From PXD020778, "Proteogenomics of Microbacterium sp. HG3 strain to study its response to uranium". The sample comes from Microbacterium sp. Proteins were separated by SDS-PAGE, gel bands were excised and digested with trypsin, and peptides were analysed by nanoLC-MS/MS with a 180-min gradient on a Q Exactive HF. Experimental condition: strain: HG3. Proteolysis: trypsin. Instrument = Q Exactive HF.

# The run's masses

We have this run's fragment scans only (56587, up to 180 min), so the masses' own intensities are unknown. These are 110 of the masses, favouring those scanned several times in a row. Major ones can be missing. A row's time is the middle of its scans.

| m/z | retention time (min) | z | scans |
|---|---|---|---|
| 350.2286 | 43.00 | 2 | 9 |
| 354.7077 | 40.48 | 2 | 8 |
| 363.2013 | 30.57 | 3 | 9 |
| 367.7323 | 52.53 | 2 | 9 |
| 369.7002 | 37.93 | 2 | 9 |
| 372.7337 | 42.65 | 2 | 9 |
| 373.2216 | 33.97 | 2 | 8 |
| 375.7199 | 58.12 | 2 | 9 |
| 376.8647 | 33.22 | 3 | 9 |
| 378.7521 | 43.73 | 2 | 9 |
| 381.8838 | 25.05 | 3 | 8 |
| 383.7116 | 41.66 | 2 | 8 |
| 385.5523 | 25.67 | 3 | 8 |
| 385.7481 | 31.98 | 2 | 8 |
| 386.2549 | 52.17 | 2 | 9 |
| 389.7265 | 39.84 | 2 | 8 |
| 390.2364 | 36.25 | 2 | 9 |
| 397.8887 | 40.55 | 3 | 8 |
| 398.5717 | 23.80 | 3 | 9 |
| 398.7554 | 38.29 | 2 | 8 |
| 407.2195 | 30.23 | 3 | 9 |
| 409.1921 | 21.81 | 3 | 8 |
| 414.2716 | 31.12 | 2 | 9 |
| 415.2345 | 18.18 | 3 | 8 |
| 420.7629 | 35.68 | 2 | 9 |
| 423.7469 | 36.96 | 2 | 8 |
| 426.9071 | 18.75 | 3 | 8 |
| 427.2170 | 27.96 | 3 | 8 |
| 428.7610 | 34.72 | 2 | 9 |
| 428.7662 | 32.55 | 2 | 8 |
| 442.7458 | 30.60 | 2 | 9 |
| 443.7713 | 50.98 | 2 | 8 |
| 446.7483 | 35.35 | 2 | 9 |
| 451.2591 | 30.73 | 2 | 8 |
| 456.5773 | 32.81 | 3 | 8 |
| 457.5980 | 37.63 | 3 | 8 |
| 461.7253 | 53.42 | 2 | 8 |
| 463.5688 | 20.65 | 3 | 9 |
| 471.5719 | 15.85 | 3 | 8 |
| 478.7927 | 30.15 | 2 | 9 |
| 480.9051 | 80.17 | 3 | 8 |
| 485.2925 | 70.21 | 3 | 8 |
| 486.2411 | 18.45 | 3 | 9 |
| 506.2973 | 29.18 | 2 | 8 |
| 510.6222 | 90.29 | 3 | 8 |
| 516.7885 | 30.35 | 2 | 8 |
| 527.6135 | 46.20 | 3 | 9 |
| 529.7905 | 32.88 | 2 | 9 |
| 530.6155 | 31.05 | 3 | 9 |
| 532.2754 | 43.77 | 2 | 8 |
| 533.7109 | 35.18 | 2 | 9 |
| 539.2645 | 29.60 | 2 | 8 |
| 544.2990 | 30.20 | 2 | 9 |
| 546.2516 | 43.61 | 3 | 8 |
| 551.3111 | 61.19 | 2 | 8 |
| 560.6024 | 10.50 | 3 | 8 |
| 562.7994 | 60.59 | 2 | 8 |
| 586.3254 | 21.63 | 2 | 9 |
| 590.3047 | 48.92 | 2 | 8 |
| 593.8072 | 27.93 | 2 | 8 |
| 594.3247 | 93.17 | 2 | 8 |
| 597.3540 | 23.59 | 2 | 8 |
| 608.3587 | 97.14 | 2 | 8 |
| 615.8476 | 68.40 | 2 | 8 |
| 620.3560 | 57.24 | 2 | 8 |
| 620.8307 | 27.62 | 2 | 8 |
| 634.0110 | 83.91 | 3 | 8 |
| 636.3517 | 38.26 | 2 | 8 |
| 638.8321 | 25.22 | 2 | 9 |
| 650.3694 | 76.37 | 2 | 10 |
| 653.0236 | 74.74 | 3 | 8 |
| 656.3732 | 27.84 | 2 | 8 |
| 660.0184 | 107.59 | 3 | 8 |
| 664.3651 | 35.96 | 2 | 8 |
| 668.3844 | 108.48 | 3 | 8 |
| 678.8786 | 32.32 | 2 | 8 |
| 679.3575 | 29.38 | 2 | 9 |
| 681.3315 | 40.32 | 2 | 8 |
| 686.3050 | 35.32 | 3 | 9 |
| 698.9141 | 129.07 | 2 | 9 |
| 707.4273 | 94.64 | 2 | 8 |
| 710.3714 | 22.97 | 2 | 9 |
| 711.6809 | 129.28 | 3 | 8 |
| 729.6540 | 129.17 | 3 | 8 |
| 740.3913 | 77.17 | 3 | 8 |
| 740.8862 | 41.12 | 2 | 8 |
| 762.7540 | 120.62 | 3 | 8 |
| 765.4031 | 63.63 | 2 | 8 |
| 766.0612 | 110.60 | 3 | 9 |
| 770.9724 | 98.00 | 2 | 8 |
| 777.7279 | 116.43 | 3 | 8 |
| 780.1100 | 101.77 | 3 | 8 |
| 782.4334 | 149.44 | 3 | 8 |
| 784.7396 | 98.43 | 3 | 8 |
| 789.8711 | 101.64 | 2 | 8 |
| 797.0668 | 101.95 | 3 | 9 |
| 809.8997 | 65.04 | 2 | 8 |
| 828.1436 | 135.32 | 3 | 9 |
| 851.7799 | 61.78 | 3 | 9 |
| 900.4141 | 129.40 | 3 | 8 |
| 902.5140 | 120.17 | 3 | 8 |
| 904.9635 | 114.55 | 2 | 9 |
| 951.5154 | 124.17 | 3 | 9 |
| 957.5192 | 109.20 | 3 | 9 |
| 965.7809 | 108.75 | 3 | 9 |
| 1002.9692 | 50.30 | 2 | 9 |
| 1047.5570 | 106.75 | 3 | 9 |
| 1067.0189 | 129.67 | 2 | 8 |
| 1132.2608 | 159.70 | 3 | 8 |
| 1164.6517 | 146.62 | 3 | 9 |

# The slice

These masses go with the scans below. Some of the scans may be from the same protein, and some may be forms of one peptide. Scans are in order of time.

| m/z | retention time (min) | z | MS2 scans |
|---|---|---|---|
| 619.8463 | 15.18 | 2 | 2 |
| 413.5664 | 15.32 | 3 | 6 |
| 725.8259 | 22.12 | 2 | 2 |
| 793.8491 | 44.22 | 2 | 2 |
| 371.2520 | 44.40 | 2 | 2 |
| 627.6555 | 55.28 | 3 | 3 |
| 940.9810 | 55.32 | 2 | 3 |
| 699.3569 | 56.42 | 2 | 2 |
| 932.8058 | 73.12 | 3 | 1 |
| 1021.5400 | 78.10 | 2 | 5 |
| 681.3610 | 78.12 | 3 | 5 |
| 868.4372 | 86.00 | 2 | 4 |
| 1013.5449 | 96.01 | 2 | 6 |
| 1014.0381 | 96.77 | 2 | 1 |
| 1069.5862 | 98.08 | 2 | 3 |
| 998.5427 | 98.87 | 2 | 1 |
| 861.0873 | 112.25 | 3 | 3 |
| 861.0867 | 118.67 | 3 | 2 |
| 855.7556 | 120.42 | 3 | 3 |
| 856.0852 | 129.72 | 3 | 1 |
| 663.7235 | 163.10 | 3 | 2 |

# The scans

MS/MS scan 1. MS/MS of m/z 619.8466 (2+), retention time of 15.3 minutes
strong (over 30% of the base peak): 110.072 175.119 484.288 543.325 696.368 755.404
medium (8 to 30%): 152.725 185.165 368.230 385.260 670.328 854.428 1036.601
Peak annotations:
| m/z | ion |
|---|---|
| 175.119 | y(1) |
| 755.404 | y(7) |
| 543.325 | y(5) |
| 696.368 | b(6) |
| 484.288 | b(4) |
| 185.165 | a(2) |
| 854.428 | b(8) |
| 368.230 | y(3)-NH3 |
| 385.260 | y(3) |
Candidate sequences:
* LVRDPDGTPIR [very likely]

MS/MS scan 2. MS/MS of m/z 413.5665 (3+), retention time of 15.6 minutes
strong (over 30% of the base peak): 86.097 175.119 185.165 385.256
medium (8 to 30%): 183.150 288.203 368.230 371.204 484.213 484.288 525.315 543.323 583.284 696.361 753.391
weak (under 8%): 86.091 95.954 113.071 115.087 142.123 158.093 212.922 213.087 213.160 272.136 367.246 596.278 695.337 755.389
Same neutral mass as scan 1, at another charge and at about the same time. Recurring here: scan 1's b(4), y(1), y(3) and y(5).
Peak annotations:
| m/z | ion |
|---|---|
| 86.097 | imm. L/I |
| 385.256 | y(3) |
| 175.119 | y(1) |
| 185.165 | a(2) |
| 484.288 | b(4) |
| 543.323 | y(5) |
| 753.391 | b(7) |
| 288.203 | y(2) |
| 525.315 | y(5)-H2O |
| 368.230 | y(3)-NH3 |
| 484.213 | int(RDPD) |
| 371.204 | int(VRD) |
| 272.136 | int(RD) |
| 213.087 | int(DP) |
| 158.093 | y(1)-NH3 |
| 213.160 | b(2) |
| 367.246 | y(3)-H2O |
Candidate sequences:
* LVRDPDGTPIR [near certain]

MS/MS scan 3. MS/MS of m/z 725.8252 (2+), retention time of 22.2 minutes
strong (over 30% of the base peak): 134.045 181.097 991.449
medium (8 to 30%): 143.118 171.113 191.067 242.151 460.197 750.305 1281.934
Peak annotations:
| m/z | ion |
|---|---|
| 991.449 | b(10) |
| 134.045 | y(1) |
| 171.113 | b(2) |
| 191.067 | y(2) |
| 143.118 | a(2) |
| 242.151 | b(3) |
Candidate sequences:
* GLAPHSTPDDPTAGD [very likely]

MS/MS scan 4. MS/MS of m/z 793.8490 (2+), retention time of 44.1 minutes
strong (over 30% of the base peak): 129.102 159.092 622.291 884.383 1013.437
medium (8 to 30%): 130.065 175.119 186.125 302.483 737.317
Peak annotations:
| m/z | ion |
|---|---|
| 159.092 | imm. W |
| 1013.437 | y(8) |
| 884.383 | y(7) |
| 622.291 | y(5) |
| 737.317 | y(6) |
| 175.119 | y(1) |
| 186.125 | int(GK) |
Candidate sequences:
* WSDGKEFDSSWSR [very likely]

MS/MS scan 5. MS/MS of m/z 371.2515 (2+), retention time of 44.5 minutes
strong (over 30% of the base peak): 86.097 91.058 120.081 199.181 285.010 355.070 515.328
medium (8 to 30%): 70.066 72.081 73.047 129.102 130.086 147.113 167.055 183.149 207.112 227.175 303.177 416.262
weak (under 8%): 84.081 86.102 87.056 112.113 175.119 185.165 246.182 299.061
Peak annotations:
| m/z | ion |
|---|---|
| 86.097 | imm. L/I |
| 199.181 | a(2) |
| 515.328 | y(5) |
| 416.262 | y(4) |
| 227.175 | b(2) |
| 72.081 | imm. V |
| 303.177 | y(3) |
| 175.119 | y(1) |
Candidate sequences:
* LLVLGAR [very likely]

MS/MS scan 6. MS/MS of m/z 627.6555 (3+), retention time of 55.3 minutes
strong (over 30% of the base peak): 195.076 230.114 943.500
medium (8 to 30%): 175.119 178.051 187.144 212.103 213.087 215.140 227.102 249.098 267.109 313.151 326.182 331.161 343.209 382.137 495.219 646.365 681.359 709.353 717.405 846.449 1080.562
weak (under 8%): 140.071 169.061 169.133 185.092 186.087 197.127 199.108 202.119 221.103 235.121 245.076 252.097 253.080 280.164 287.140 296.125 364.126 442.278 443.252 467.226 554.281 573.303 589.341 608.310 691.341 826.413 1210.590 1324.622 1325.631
Peak annotations:
| m/z | ion |
|---|---|
| 943.500 | y(9) |
| 230.114 | b(2) |
| 343.209 | y(3) |
| 267.109 | int(EH) |
| 187.144 | int(TL-CO) |
| 717.405 | y(7) |
| 175.119 | y(1) |
| 646.365 | y(6) |
| 331.161 | b(3) |
| 313.151 | b(3)-H2O |
| 215.140 | int(TL) |
| 212.103 | b(2)-H2O |
| 227.102 | int(PE) |
| 846.449 | y(8) |
| 326.182 | y(3)-NH3 |
| 213.087 | b(2)-NH3 |
| 249.098 | int(EH-H2O) |
| 382.137 | int(DEH) |
| 1080.562 | y(10) |
| 495.219 | int(LDEH) |
| 202.119 | a(2) |
| 199.108 | int(PE-CO) |
| 442.278 | y(4) |
| 443.252 | int(TLLD) |
| 1325.631 | y(12) iso1 |
| 589.341 | y(5) |
| 169.133 | int(VP-CO) |
| 197.127 | int(VP) |
| 245.076 | int(DE) |
| 1324.622 | y(12) |
| 235.121 | int(HP) |
| 364.126 | int(DEH-H2O) |
Candidate sequences:
* TQTLLDEHPEAGFVPAR [near certain]

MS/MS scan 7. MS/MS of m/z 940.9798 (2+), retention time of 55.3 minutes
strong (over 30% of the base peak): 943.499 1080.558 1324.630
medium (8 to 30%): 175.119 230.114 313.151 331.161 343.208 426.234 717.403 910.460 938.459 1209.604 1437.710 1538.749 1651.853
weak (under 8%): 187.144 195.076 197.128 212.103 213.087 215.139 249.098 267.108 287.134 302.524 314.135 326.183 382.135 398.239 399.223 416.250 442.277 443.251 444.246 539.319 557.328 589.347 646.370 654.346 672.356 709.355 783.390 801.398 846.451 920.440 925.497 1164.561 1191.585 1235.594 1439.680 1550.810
The same neutral mass as scan 6, in a different charge state and at about the same time. Recurring here: that scan's y(4), y(5), y(6), y(7), y(8), y(9), y(10) and y(12).
Peak annotations:
| m/z | ion |
|---|---|
| 943.499 | y(9) |
| 1324.630 | y(12) |
| 1080.558 | y(10) |
| 230.114 | b(2) |
| 343.208 | y(3) |
| 1209.604 | y(11) |
| 1437.710 | y(13) |
| 331.161 | b(3) |
| 313.151 | b(3)-H2O |
| 938.459 | b(8) |
| 175.119 | y(1) |
| 717.403 | y(7) |
| 426.234 | b(4)-H2O |
| 910.460 | a(8) |
| 1651.853 | y(15) |
| 1538.749 | b(14) |
| 646.370 | y(6) |
| 1550.810 | y(14) |
| 444.246 | b(4) |
| 215.139 | int(TL) |
| 326.183 | y(3)-NH3 |
| 1439.680 | b(13) |
| 920.440 | b(8)-H2O |
| 442.277 | y(4) |
| 557.328 | b(5) |
| 672.356 | b(6) |
| 187.144 | int(TL-CO) |
| 783.390 | b(7)-H2O |
| 801.398 | b(7) |
| 212.103 | b(2)-H2O |
| 846.451 | y(8) |
| 267.108 | int(EH) |
| 213.087 | b(2)-NH3 |
| 1164.561 | b(10) |
| 1191.585 | y(11)-H2O |
| 539.319 | b(5)-H2O |
| 443.251 | int(TLLD) |
| 654.346 | b(6)-H2O |
| 416.250 | a(4) |
| 197.128 | int(VP) |
| 382.135 | int(DEH) |
| 314.135 | b(3)-NH3 |
| 1235.594 | b(11) |
| 925.497 | y(9)-H2O |
| 589.347 | y(5) |
| 249.098 | int(EH-H2O) |
Candidate sequences:
* TQTLLDEHPEAGFVPAR [near certain]

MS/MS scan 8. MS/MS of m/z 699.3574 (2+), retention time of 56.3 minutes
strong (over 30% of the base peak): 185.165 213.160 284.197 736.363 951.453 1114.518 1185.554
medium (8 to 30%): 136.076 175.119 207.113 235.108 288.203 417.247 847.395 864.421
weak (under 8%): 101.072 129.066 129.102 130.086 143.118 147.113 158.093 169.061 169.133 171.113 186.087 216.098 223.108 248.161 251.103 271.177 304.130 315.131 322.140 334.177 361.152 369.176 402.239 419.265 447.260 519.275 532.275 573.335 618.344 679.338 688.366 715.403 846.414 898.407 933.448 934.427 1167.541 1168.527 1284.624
Peak annotations:
| m/z | ion |
|---|---|
| 185.165 | a(2) |
| 1185.554 | y(10) |
| 213.160 | b(2) |
| 951.453 | y(8) |
| 1114.518 | y(9) |
| 736.363 | y(6) |
| 284.197 | b(3) |
| 136.076 | imm. Y |
| 207.113 | int(AY-CO) |
| 288.203 | y(2) |
| 175.119 | y(1) |
| 864.421 | y(7) |
| 417.247 | y(3) |
| 235.108 | int(AY) |
| 847.395 | y(7)-NH3 |
| 186.087 | int(QG) |
| 1284.624 | y(11) |
| 532.275 | y(4) |
| 679.338 | y(5) |
| 216.098 | int(SQ) |
| 419.265 | a(4) |
| 101.072 | imm. Q |
| 171.113 | int(VA) |
| 251.103 | int(YS) |
| 1167.541 | y(10)-H2O |
| 322.140 | int(AYS) |
| 1168.527 | y(10)-NH3 |
| 846.414 | y(7)-H2O |
| 304.130 | int(AYS-H2O) |
| 334.177 | int(VAY) |
| 933.448 | y(8)-H2O |
| 934.427 | y(8)-NH3 |
| 143.118 | int(VA-CO) |
| 158.093 | y(1)-NH3 |
| 223.108 | int(YS-CO) |
| 271.177 | y(2)-NH3 |
| 447.260 | b(4) |
Candidate sequences:
* IVAYSQGFDEIR [near certain]

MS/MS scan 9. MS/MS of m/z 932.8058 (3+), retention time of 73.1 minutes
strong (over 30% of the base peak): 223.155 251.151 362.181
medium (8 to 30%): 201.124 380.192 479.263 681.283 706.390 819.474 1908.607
Peak annotations:
| m/z | ion |
|---|---|
| 223.155 | a(2) |
| 251.151 | b(2) |
| 362.181 | b(3)-H2O |
| 479.263 | b(4) |
| 706.390 | b(6) |
| 380.192 | b(3) |
| 819.474 | b(7) |
| 681.283 | y(5) |
Candidate sequences:
* HIEVQVLGDGLGGVVVVGDRDC[Carbamidomethyl]SMQR isolated at M+1 [toss-up]

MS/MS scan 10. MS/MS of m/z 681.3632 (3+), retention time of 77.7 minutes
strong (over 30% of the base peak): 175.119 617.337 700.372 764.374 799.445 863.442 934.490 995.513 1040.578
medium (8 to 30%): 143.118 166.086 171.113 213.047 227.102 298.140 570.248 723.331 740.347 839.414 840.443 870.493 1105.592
Peak annotations:
| m/z | ion |
|---|---|
| 617.337 | y(6) |
| 175.119 | y(1) |
| 764.374 | y(7) |
| 799.445 | y(8)-CH4SO |
| 700.372 | y(7)-CH4SO |
| 1040.578 | y(11)-CH4SO |
| 863.442 | y(8) |
| 934.490 | y(9) |
| 995.513 | b(11) |
| 723.331 | b(8)-NH3 |
| 570.248 | b(6) |
| 171.113 | int(IG) |
| 143.118 | int(IG-CO) |
| 740.347 | b(8) |
| 298.140 | b(3) |
| 839.414 | b(9) |
| 227.102 | b(2) |
Candidate sequences:
* PEASANIGVVGLAVM[Oxidation]GSNLAR [near certain]

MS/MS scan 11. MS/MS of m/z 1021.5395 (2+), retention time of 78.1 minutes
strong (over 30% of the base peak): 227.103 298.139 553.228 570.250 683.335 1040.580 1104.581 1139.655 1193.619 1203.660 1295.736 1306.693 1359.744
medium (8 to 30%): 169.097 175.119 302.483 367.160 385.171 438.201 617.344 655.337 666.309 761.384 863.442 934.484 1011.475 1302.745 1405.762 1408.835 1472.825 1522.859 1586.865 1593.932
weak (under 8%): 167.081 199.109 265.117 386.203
The same neutral mass as scan 10, in a different charge state and at about the same time. Recurring here: that scan's b(2), b(3), b(6), y(1), y(6), y(8) and y(9).
Peak annotations:
| m/z | ion |
|---|---|
| 1359.744 | y(14) |
| 1295.736 | y(14)-CH4SO |
| 1104.581 | y(11) |
| 298.139 | b(3) |
| 1203.660 | y(12) |
| 553.228 | b(6)-NH3 |
| 227.103 | b(2) |
| 1139.655 | y(12)-CH4SO |
| 570.250 | b(6) |
| 683.335 | b(7) |
| 1040.580 | y(11)-CH4SO |
| 385.171 | b(4) |
| 934.484 | y(9) |
| 1408.835 | y(15)-CH4SO |
| 1586.865 | y(16) |
| 367.160 | b(4)-H2O |
| 1472.825 | y(15) |
| 175.119 | y(1) |
| 655.337 | a(7) |
| 438.201 | b(5)-H2O |
| 617.344 | y(6) |
| 863.442 | y(8) |
| 666.309 | b(7)-NH3 |
| 199.109 | a(2) |
| 386.203 | int(SANI) |
Candidate sequences:
* PEASANIGVVGLAVM[Oxidation]GSNLAR [near certain]

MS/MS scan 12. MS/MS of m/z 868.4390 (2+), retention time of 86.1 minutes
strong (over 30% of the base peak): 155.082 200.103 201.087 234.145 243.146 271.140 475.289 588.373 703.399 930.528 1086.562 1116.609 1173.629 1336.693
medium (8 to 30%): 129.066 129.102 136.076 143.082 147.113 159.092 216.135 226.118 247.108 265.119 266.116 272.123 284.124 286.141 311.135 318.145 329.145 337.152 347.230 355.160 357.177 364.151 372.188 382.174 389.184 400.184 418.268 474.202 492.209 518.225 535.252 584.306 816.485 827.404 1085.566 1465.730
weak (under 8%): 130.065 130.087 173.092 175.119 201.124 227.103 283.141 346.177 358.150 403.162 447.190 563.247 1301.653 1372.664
Peak annotations:
| m/z | ion |
|---|---|
| 1173.629 | y(11) |
| 200.103 | b(3) |
| 1336.693 | y(12) |
| 234.145 | y(2) |
| 930.528 | y(9) |
| 703.399 | y(7) |
| 475.289 | y(5) |
| 588.373 | y(6) |
| 271.140 | b(4) |
| 201.087 | int(AE) |
| 1116.609 | y(10) |
| 243.146 | a(4) |
| 129.066 | b(2) |
| 816.485 | y(8) |
| 400.184 | b(5) |
| 1465.730 | y(13) |
| 136.076 | imm. Y |
| 347.230 | y(3) |
| 329.145 | int(GAAE) |
| 159.092 | imm. W |
| 272.123 | int(AAE) |
| 129.102 | y(1)-H2O |
| 143.082 | int(AA) |
| 372.188 | a(5) |
| 147.113 | y(1) |
| 418.268 | y(4) |
| 382.174 | b(5)-H2O |
| 286.141 | int(DLG) |
| 357.177 | int(DLGA) |
| 364.151 | int(AEY) |
| 216.135 | y(2)-H2O |
| 535.252 | a(6) |
| 563.247 | b(6) |
| 173.092 | int(AE-CO) |
| 130.087 | y(1)-NH3 |
| 358.150 | int(GWN) |
| 201.124 | int(IS) |
Candidate sequences:
* AGAAEYGWNIDLGAISK [near certain]

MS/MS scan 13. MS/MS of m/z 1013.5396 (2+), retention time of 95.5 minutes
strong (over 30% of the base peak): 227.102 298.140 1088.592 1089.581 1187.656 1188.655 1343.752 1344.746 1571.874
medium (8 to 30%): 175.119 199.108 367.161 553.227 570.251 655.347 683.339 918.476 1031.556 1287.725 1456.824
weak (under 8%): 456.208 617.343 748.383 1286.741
Compared with scan 11, this peptide measures about 16.00 Da lighter. The peaks in common include scan 11's b(2), b(3), b(6), b(7), y(1) and y(6). Shifted by that mass: that scan's y(9) to 918.476, y(11) to 1088.592, y(12) to 1187.656, y(14) to 1343.752, y(15) to 1456.824.
Peak annotations:
| m/z | ion |
|---|---|
| 1343.752 | y(14) |
| 298.140 | b(3) |
| 1188.655 | y(12) iso1 |
| 1088.592 | y(11) |
| 227.102 | b(2) |
| 1187.656 | y(12) |
| 175.119 | y(1) |
| 570.251 | b(6) |
| 553.227 | b(6)-NH3 |
| 367.161 | b(4)-H2O |
| 683.339 | b(7) |
| 918.476 | y(9) |
| 199.108 | a(2) |
| 1031.556 | y(10) |
| 1456.824 | y(15) |
| 1286.741 | y(13) |
| 456.208 | b(5) |
| 748.383 | y(7) |
| 617.343 | y(6) |
Candidate sequences:
* PEASANIGVVGLAVMGSNLAR [near certain]

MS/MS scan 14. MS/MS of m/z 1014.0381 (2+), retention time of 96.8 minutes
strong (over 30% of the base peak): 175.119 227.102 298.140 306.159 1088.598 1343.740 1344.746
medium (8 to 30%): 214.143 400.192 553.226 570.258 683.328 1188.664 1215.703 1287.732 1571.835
Peak annotations:
| m/z | ion |
|---|---|
| 1344.746 | y(14) iso1 |
| 1343.740 | y(14) |
| 175.119 | y(1) |
| 1088.598 | y(11) |
| 227.102 | b(2) |
| 298.140 | b(3) |
| 570.258 | b(6) |
| 553.226 | b(6)-NH3 |
| 683.328 | b(7) |
Candidate sequences:
* PEASANIGVVGLAVMGSNLAR isolated at M+1 [likely]

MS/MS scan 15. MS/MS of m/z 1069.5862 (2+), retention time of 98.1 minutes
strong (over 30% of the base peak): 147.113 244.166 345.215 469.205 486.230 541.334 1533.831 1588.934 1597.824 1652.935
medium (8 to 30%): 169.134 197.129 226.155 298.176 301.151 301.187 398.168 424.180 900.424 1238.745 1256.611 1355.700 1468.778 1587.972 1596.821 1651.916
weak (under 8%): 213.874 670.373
Peak annotations: no ion series assigned
Candidate sequences: no confident match
Several fragments fit a peptide of similar m/z: KGDNAPM[Oxidation]AVIELVLEPVTPK/2 at m/z 1069.08, with y(1) 147.113, y(2) 244.166, b(3) 301.151, y(3) 345.215, b(5) 486.230, y(5) 541.334, y(6) 670.373, b(9) 900.424, b(15) 1596.821

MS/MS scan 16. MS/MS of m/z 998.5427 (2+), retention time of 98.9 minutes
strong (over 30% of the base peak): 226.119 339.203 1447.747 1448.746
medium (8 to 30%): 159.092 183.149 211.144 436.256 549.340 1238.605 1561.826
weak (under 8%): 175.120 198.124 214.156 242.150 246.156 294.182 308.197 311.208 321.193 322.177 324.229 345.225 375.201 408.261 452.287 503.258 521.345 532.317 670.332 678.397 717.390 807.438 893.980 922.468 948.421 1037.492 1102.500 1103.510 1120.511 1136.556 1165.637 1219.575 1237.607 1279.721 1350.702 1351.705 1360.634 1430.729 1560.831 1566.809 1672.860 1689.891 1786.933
Peak annotations:
| m/z | ion |
|---|---|
| 1447.747 | y(13) |
| 339.203 | int(LPQ) |
| 436.256 | b(4) |
| 183.149 | a(2) |
| 549.340 | b(5) |
| 211.144 | b(2) |
| 1238.605 | y(11) iso1 |
| 521.345 | a(5) |
| 1237.607 | y(11) |
| 807.438 | y(7) |
| 922.468 | y(8) |
| 1037.492 | y(9) |
| 175.120 | y(1) |
| 1560.831 | y(14) |
| 1136.556 | y(10) |
| 678.397 | y(6) |
| 1351.705 | y(12) iso1 |
| 408.261 | a(4) |
| 246.156 | y(2) |
| 1350.702 | y(12) |
| 1430.729 | y(13)-NH3 |
| 345.225 | y(3) |
| 532.317 | b(5)-NH3 |
| 308.197 | b(3) |
| 324.229 | int(LPI) |
| 452.287 | int(LPQL) |
Candidate sequences:
* PLPQLPITVDDEGYLVAR [near certain]

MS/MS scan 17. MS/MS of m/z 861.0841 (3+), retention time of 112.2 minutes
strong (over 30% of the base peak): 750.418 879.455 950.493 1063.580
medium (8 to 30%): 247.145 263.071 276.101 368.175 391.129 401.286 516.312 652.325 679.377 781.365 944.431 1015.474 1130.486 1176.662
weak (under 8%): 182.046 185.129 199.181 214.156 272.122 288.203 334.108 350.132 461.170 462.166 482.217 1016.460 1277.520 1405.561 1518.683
Peak annotations:
| m/z | ion |
|---|---|
| 950.493 | y(8) |
| 1063.580 | y(9) |
| 879.455 | y(7) |
| 750.418 | y(6) |
| 781.365 | b(7) |
| 679.377 | y(5) |
| 401.286 | y(3) |
| 1130.486 | b(10) |
| 1176.662 | y(10) |
| 1015.474 | b(9) |
| 944.431 | b(8) |
| 391.129 | int(DM[Oxidation]Q) |
| 263.071 | int(DM[Oxidation]) |
| 276.101 | int(M[Oxidation]Q) |
| 368.175 | b(3) |
| 652.325 | b(6) |
| 516.312 | y(4) |
| 1518.683 | b(13) |
| 185.129 | int(IA) |
| 334.108 | int(ADM[Oxidation]) |
| 482.217 | b(4) |
| 462.166 | int(ADM[Oxidation]Q) |
| 1277.520 | b(11) |
| 288.203 | y(2) |
| 272.122 | int(AEA) |
| 350.132 | int(YAD) |
Candidate sequences:
* MVHNGIEYADM[Oxidation]QLIAEAYDLIR [near certain]

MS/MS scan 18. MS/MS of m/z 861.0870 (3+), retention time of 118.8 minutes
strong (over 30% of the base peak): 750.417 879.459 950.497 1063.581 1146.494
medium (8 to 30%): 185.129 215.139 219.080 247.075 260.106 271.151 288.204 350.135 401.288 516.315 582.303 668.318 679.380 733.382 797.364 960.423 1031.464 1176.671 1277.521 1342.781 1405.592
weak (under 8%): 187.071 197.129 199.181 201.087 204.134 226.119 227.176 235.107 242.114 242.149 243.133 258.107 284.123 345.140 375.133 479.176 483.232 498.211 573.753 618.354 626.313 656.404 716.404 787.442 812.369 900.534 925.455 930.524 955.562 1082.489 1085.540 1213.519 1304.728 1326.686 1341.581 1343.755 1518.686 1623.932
Same precursor as scan 17, but 6 min later. A modification may sit on another residue here, which would move the fragments between the two sites. Shared peaks include that scan's y(3), y(4), y(5), y(6), y(7), y(8), y(9) and y(10).
Peak annotations:
| m/z | ion |
|---|---|
| 950.497 | y(8) |
| 1063.581 | y(9) |
| 879.459 | y(7) |
| 750.417 | y(6) |
| 1146.494 | b(10) |
| 679.380 | y(5) |
| 797.364 | b(7) |
| 401.288 | y(3) |
| 1176.671 | y(10) |
| 350.135 | int(YAD) |
| 960.423 | b(8) |
| 668.318 | b(6) |
| 260.106 | int(MQ) |
| 516.315 | y(4) |
| 1031.464 | b(9) |
| 1277.521 | b(11) |
| 1405.592 | b(12) |
| 219.080 | int(DM-CO) |
| 288.204 | y(2) |
| 215.139 | int(IE-CO) |
| 247.075 | int(DM) |
| 733.382 | y(6)-NH3 |
| 185.129 | int(IA) |
| 199.181 | int(LI-CO) |
| 201.087 | int(AE) |
| 1082.489 | b(10)-CH4SO |
| 498.211 | b(4) |
| 375.133 | int(DMQ) |
| 227.176 | int(LI) |
| 573.753 | b(10)++ |
| 242.149 | int(QL) |
| 235.107 | int(YA) |
| 1304.728 | y(11) |
| 243.133 | int(IE) |
| 1518.686 | b(13) |
| 187.071 | int(AD) |
| 479.176 | int(EYAD) |
Candidate sequences:
* M[Oxidation]VHNGIEYADMQLIAEAYDLIR [near certain]

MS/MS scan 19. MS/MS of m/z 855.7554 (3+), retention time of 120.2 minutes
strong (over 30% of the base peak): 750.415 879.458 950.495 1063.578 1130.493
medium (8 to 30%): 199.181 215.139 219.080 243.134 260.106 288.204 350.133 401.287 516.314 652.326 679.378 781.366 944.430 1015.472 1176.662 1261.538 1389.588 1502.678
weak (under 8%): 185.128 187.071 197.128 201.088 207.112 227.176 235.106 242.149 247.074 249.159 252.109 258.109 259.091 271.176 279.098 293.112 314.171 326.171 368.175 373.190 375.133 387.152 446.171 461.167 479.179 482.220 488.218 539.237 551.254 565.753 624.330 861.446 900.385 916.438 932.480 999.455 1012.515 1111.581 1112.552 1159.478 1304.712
Compared with scan 17, this peptide measures about 15.99 Da lighter. Shared peaks include that scan's y(3), y(4), y(5), y(6), y(7), y(8), y(9) and y(10). Shifted by that mass: scan 17's b(11) to 1261.538, b(13) to 1502.678.
Peak annotations:
| m/z | ion |
|---|---|
| 950.495 | y(8) |
| 1063.578 | y(9) |
| 879.458 | y(7) |
| 1130.493 | b(10) |
| 750.415 | y(6) |
| 679.378 | y(5) |
| 401.287 | y(3) |
| 1176.662 | y(10) |
| 781.366 | b(7) |
| 260.106 | int(MQ) |
| 1389.588 | b(12) |
| 243.134 | int(IE) |
| 215.139 | int(IE-CO) |
| 350.133 | int(YAD) |
| 652.326 | b(6) |
| 1261.538 | b(11) |
| 1015.472 | b(9) |
| 219.080 | int(DM-CO) |
| 516.314 | y(4) |
| 199.181 | int(LI-CO) |
| 288.204 | y(2) |
| 944.430 | b(8) |
| 1502.678 | b(13) |
| 187.071 | int(AD) |
| 368.175 | b(3) |
| 201.088 | int(AE) |
| 185.128 | int(IA) |
| 861.446 | y(7)-H2O |
| 375.133 | int(DMQ) |
| 247.074 | int(DM) |
| 314.171 | int(IAE) |
| 482.220 | b(4) |
| 227.176 | int(LI) |
| 1304.712 | y(11) |
| 539.237 | b(5) |
| 565.753 | b(10)++ |
| 373.190 | int(MQL) |
| 252.109 | int(HN) |
| 488.218 | int(DMQL) |
| 271.176 | y(2)-NH3 |
| 242.149 | int(QL) |
| 624.330 | a(6) |
| 235.106 | int(YA) |
| 207.112 | int(YA-CO) |
| 479.179 | int(EYAD) |
| 932.480 | y(8)-H2O |
| 916.438 | a(8) |
| 446.171 | int(ADMQ) |
| 293.112 | int(EY) |
| 279.098 | int(YD) |
Candidate sequences:
* MVHNGIEYADMQLIAEAYDLIR [near certain]

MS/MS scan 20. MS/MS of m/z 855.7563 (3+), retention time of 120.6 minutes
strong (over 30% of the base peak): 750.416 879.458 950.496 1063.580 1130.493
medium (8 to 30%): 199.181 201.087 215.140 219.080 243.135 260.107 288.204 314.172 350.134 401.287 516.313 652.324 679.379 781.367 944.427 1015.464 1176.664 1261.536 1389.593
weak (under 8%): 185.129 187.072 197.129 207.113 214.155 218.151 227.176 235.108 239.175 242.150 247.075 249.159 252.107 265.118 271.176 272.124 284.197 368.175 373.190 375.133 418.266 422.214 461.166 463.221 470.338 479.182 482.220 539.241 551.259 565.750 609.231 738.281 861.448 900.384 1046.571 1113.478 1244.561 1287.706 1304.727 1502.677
The same precursor as scan 19 and at about the same time. Shared peaks include that scan's y(4), y(5), y(6), y(7), y(8), y(9), y(10) and y(11).
Peak annotations:
| m/z | ion |
|---|---|
| 950.496 | y(8) |
| 1063.580 | y(9) |
| 879.458 | y(7) |
| 750.416 | y(6) |
| 1130.493 | b(10) |
| 401.287 | y(3) |
| 679.379 | y(5) |
| 1176.664 | y(10) |
| 781.367 | b(7) |
| 1389.593 | b(12) |
| 260.107 | int(MQ) |
| 201.087 | int(AE) |
| 215.140 | int(IE-CO) |
| 243.135 | int(IE) |
| 350.134 | int(YAD) |
| 516.313 | y(4) |
| 652.324 | b(6) |
| 1015.464 | b(9) |
| 199.181 | int(LI-CO) |
| 314.172 | int(IAE) |
| 1261.536 | b(11) |
| 944.427 | b(8) |
| 288.204 | y(2) |
| 219.080 | int(DM-CO) |
| 368.175 | b(3) |
| 247.075 | int(DM) |
| 185.129 | int(IA) |
| 375.133 | int(DMQ) |
| 1502.677 | b(13) |
| 861.448 | y(7)-H2O |
| 242.150 | int(QL) |
| 1304.727 | y(11) |
| 227.176 | int(LI) |
| 539.241 | b(5) |
| 187.072 | int(AD) |
| 235.108 | int(YA) |
| 214.155 | int(QL-CO) |
| 482.220 | b(4) |
| 565.750 | b(10)++ |
| 463.221 | int(GIEY) |
| 252.107 | int(HN) |
| 373.190 | int(MQL) |
| 271.176 | y(2)-NH3 |
| 1113.478 | b(10)-NH3 |
| 422.214 | int(HNGI) |
| 1287.706 | y(11)-NH3 |
| 272.124 | int(AEA) |
| 207.113 | int(YA-CO) |
Candidate sequences:
* MVHNGIEYADMQLIAEAYDLIR [near certain]

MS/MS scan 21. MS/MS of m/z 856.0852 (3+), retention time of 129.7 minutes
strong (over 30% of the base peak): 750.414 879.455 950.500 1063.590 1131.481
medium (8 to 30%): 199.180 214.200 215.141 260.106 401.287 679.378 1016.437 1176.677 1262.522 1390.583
Relative to scan 20, this peptide measures about 0.99 Da heavier. The peaks in common include that scan's y(3), y(5), y(6), y(7), y(8), y(9) and y(10). Moved by the same mass: scan 20's b(9) to 1016.437, b(10) to 1131.481, b(11) to 1262.522, b(12) to 1390.583.
Peak annotations:
| m/z | ion |
|---|---|
| 950.500 | y(8) |
| 1063.590 | y(9) |
| 879.455 | y(7) |
| 1131.481 | b(10) |
| 750.414 | y(6) |
| 1176.677 | y(10) |
| 1390.583 | b(12) |
| 401.287 | y(3) |
| 1016.437 | b(9) |
| 679.378 | y(5) |
| 260.106 | int(MQ) |
| 1262.522 | b(11) |
Candidate sequences:
* MVHN[Deamidated]GIEYADMQLIAEAYDLIR [likely]

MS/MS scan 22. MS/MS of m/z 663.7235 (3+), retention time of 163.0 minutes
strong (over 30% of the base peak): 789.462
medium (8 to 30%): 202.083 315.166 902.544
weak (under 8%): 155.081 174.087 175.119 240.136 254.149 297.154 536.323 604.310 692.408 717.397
Peak annotations:
| m/z | ion |
|---|---|
| 789.462 | y(7) |
| 315.166 | b(3) |
| 202.083 | b(2) |
| 902.544 | y(8) |
| 692.408 | y(6) |
| 175.119 | y(1) |
| 155.081 | int(PG) |
| 604.310 | b(6) |
| 717.397 | b(7) |
| 254.149 | int(PGV) |
| 174.087 | a(2) |
| 297.154 | b(3)-H2O |
| 536.323 | y(4) |
Candidate sequences:
* NSLFAAIVASIIPGVTLFR [near certain]

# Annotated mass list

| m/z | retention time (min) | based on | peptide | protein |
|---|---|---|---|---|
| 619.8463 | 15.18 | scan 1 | LVRDPDGTPIR | Cytochrome bc1 complex Rieske iron-sulfur subunit (A0AAD3X840) |
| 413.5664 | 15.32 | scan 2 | LVRDPDGTPIR | Cytochrome bc1 complex Rieske iron-sulfur subunit (A0AAD3X840) |
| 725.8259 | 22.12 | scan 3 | GLAPHSTPDDPTAGD | a variant or close relative of Cytochrome bc1 complex Rieske iron-sulfur subunit (A0AAD3X840) |
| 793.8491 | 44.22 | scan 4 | WSDGKEFDSSWSR | - |
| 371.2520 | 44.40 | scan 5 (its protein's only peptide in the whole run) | LLVLGAR | ptsP (rests on one peptide) |
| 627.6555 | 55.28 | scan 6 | TQTLLDEHPEAGFVPAR | gndA |
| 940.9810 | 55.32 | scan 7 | TQTLLDEHPEAGFVPAR | gndA |
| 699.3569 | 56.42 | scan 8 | IVAYSQGFDEIR | gndA |
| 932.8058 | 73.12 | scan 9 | HIEVQVLGDGLGGVVVVGDRDC[Carbamidomethyl]SMQR isolated at M+1 (uncertain) | biotin carboxylase (A0A4Y4B8A4), if the peptide is right |
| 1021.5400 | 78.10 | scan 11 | PEASANIGVVGLAVM[Oxidation]GSNLAR | gndA |
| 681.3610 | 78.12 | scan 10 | PEASANIGVVGLAVM[Oxidation]GSNLAR | gndA |
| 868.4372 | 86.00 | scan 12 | AGAAEYGWNIDLGAISK | gndA |
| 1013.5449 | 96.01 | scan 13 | PEASANIGVVGLAVMGSNLAR | gndA |
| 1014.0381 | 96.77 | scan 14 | PEASANIGVVGLAVMGSNLAR isolated at M+1 (uncertain) | gndA, if the peptide is right |
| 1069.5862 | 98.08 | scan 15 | unknown | - |
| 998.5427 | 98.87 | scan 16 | PLPQLPITVDDEGYLVAR | a variant or close relative of Cytochrome bc1 complex Rieske iron-sulfur subunit (A0AAD3X840) |
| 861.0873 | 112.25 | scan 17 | MVHNGIEYADM[Oxidation]QLIAEAYDLIR | gndA |
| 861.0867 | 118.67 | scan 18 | M[Oxidation]VHNGIEYADMQLIAEAYDLIR | gndA |
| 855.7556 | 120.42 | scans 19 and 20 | MVHNGIEYADMQLIAEAYDLIR | gndA |
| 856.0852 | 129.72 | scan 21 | MVHN[Deamidated]GIEYADMQLIAEAYDLIR (uncertain) | gndA, if the peptide is right |
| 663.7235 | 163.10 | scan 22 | NSLFAAIVASIIPGVTLFR | Cytochrome bc1 complex Rieske iron-sulfur subunit (A0AAD3X840) |

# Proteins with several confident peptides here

- Scans 1, 2, 3, 16 and 22: 4 peptides of Cytochrome bc1 complex Rieske iron-sulfur subunit (F6W70_10195, A0AAD3X840, Microbacterium maritypicum) or of its close relatives.
- Scans 6, 7, 8, 10, 11, 12, 13, 17, 18, 19 and 20: 5 peptides of 6-phosphogluconate dehydrogenase, decarboxylating (gndA, A0AAJ5VDA5, Microbacterium maritypicum). These scans cover residues 2-22, 42-58, 186-207 and 333-361 of its 482 residues. Scans 14 and 21 may belong here too.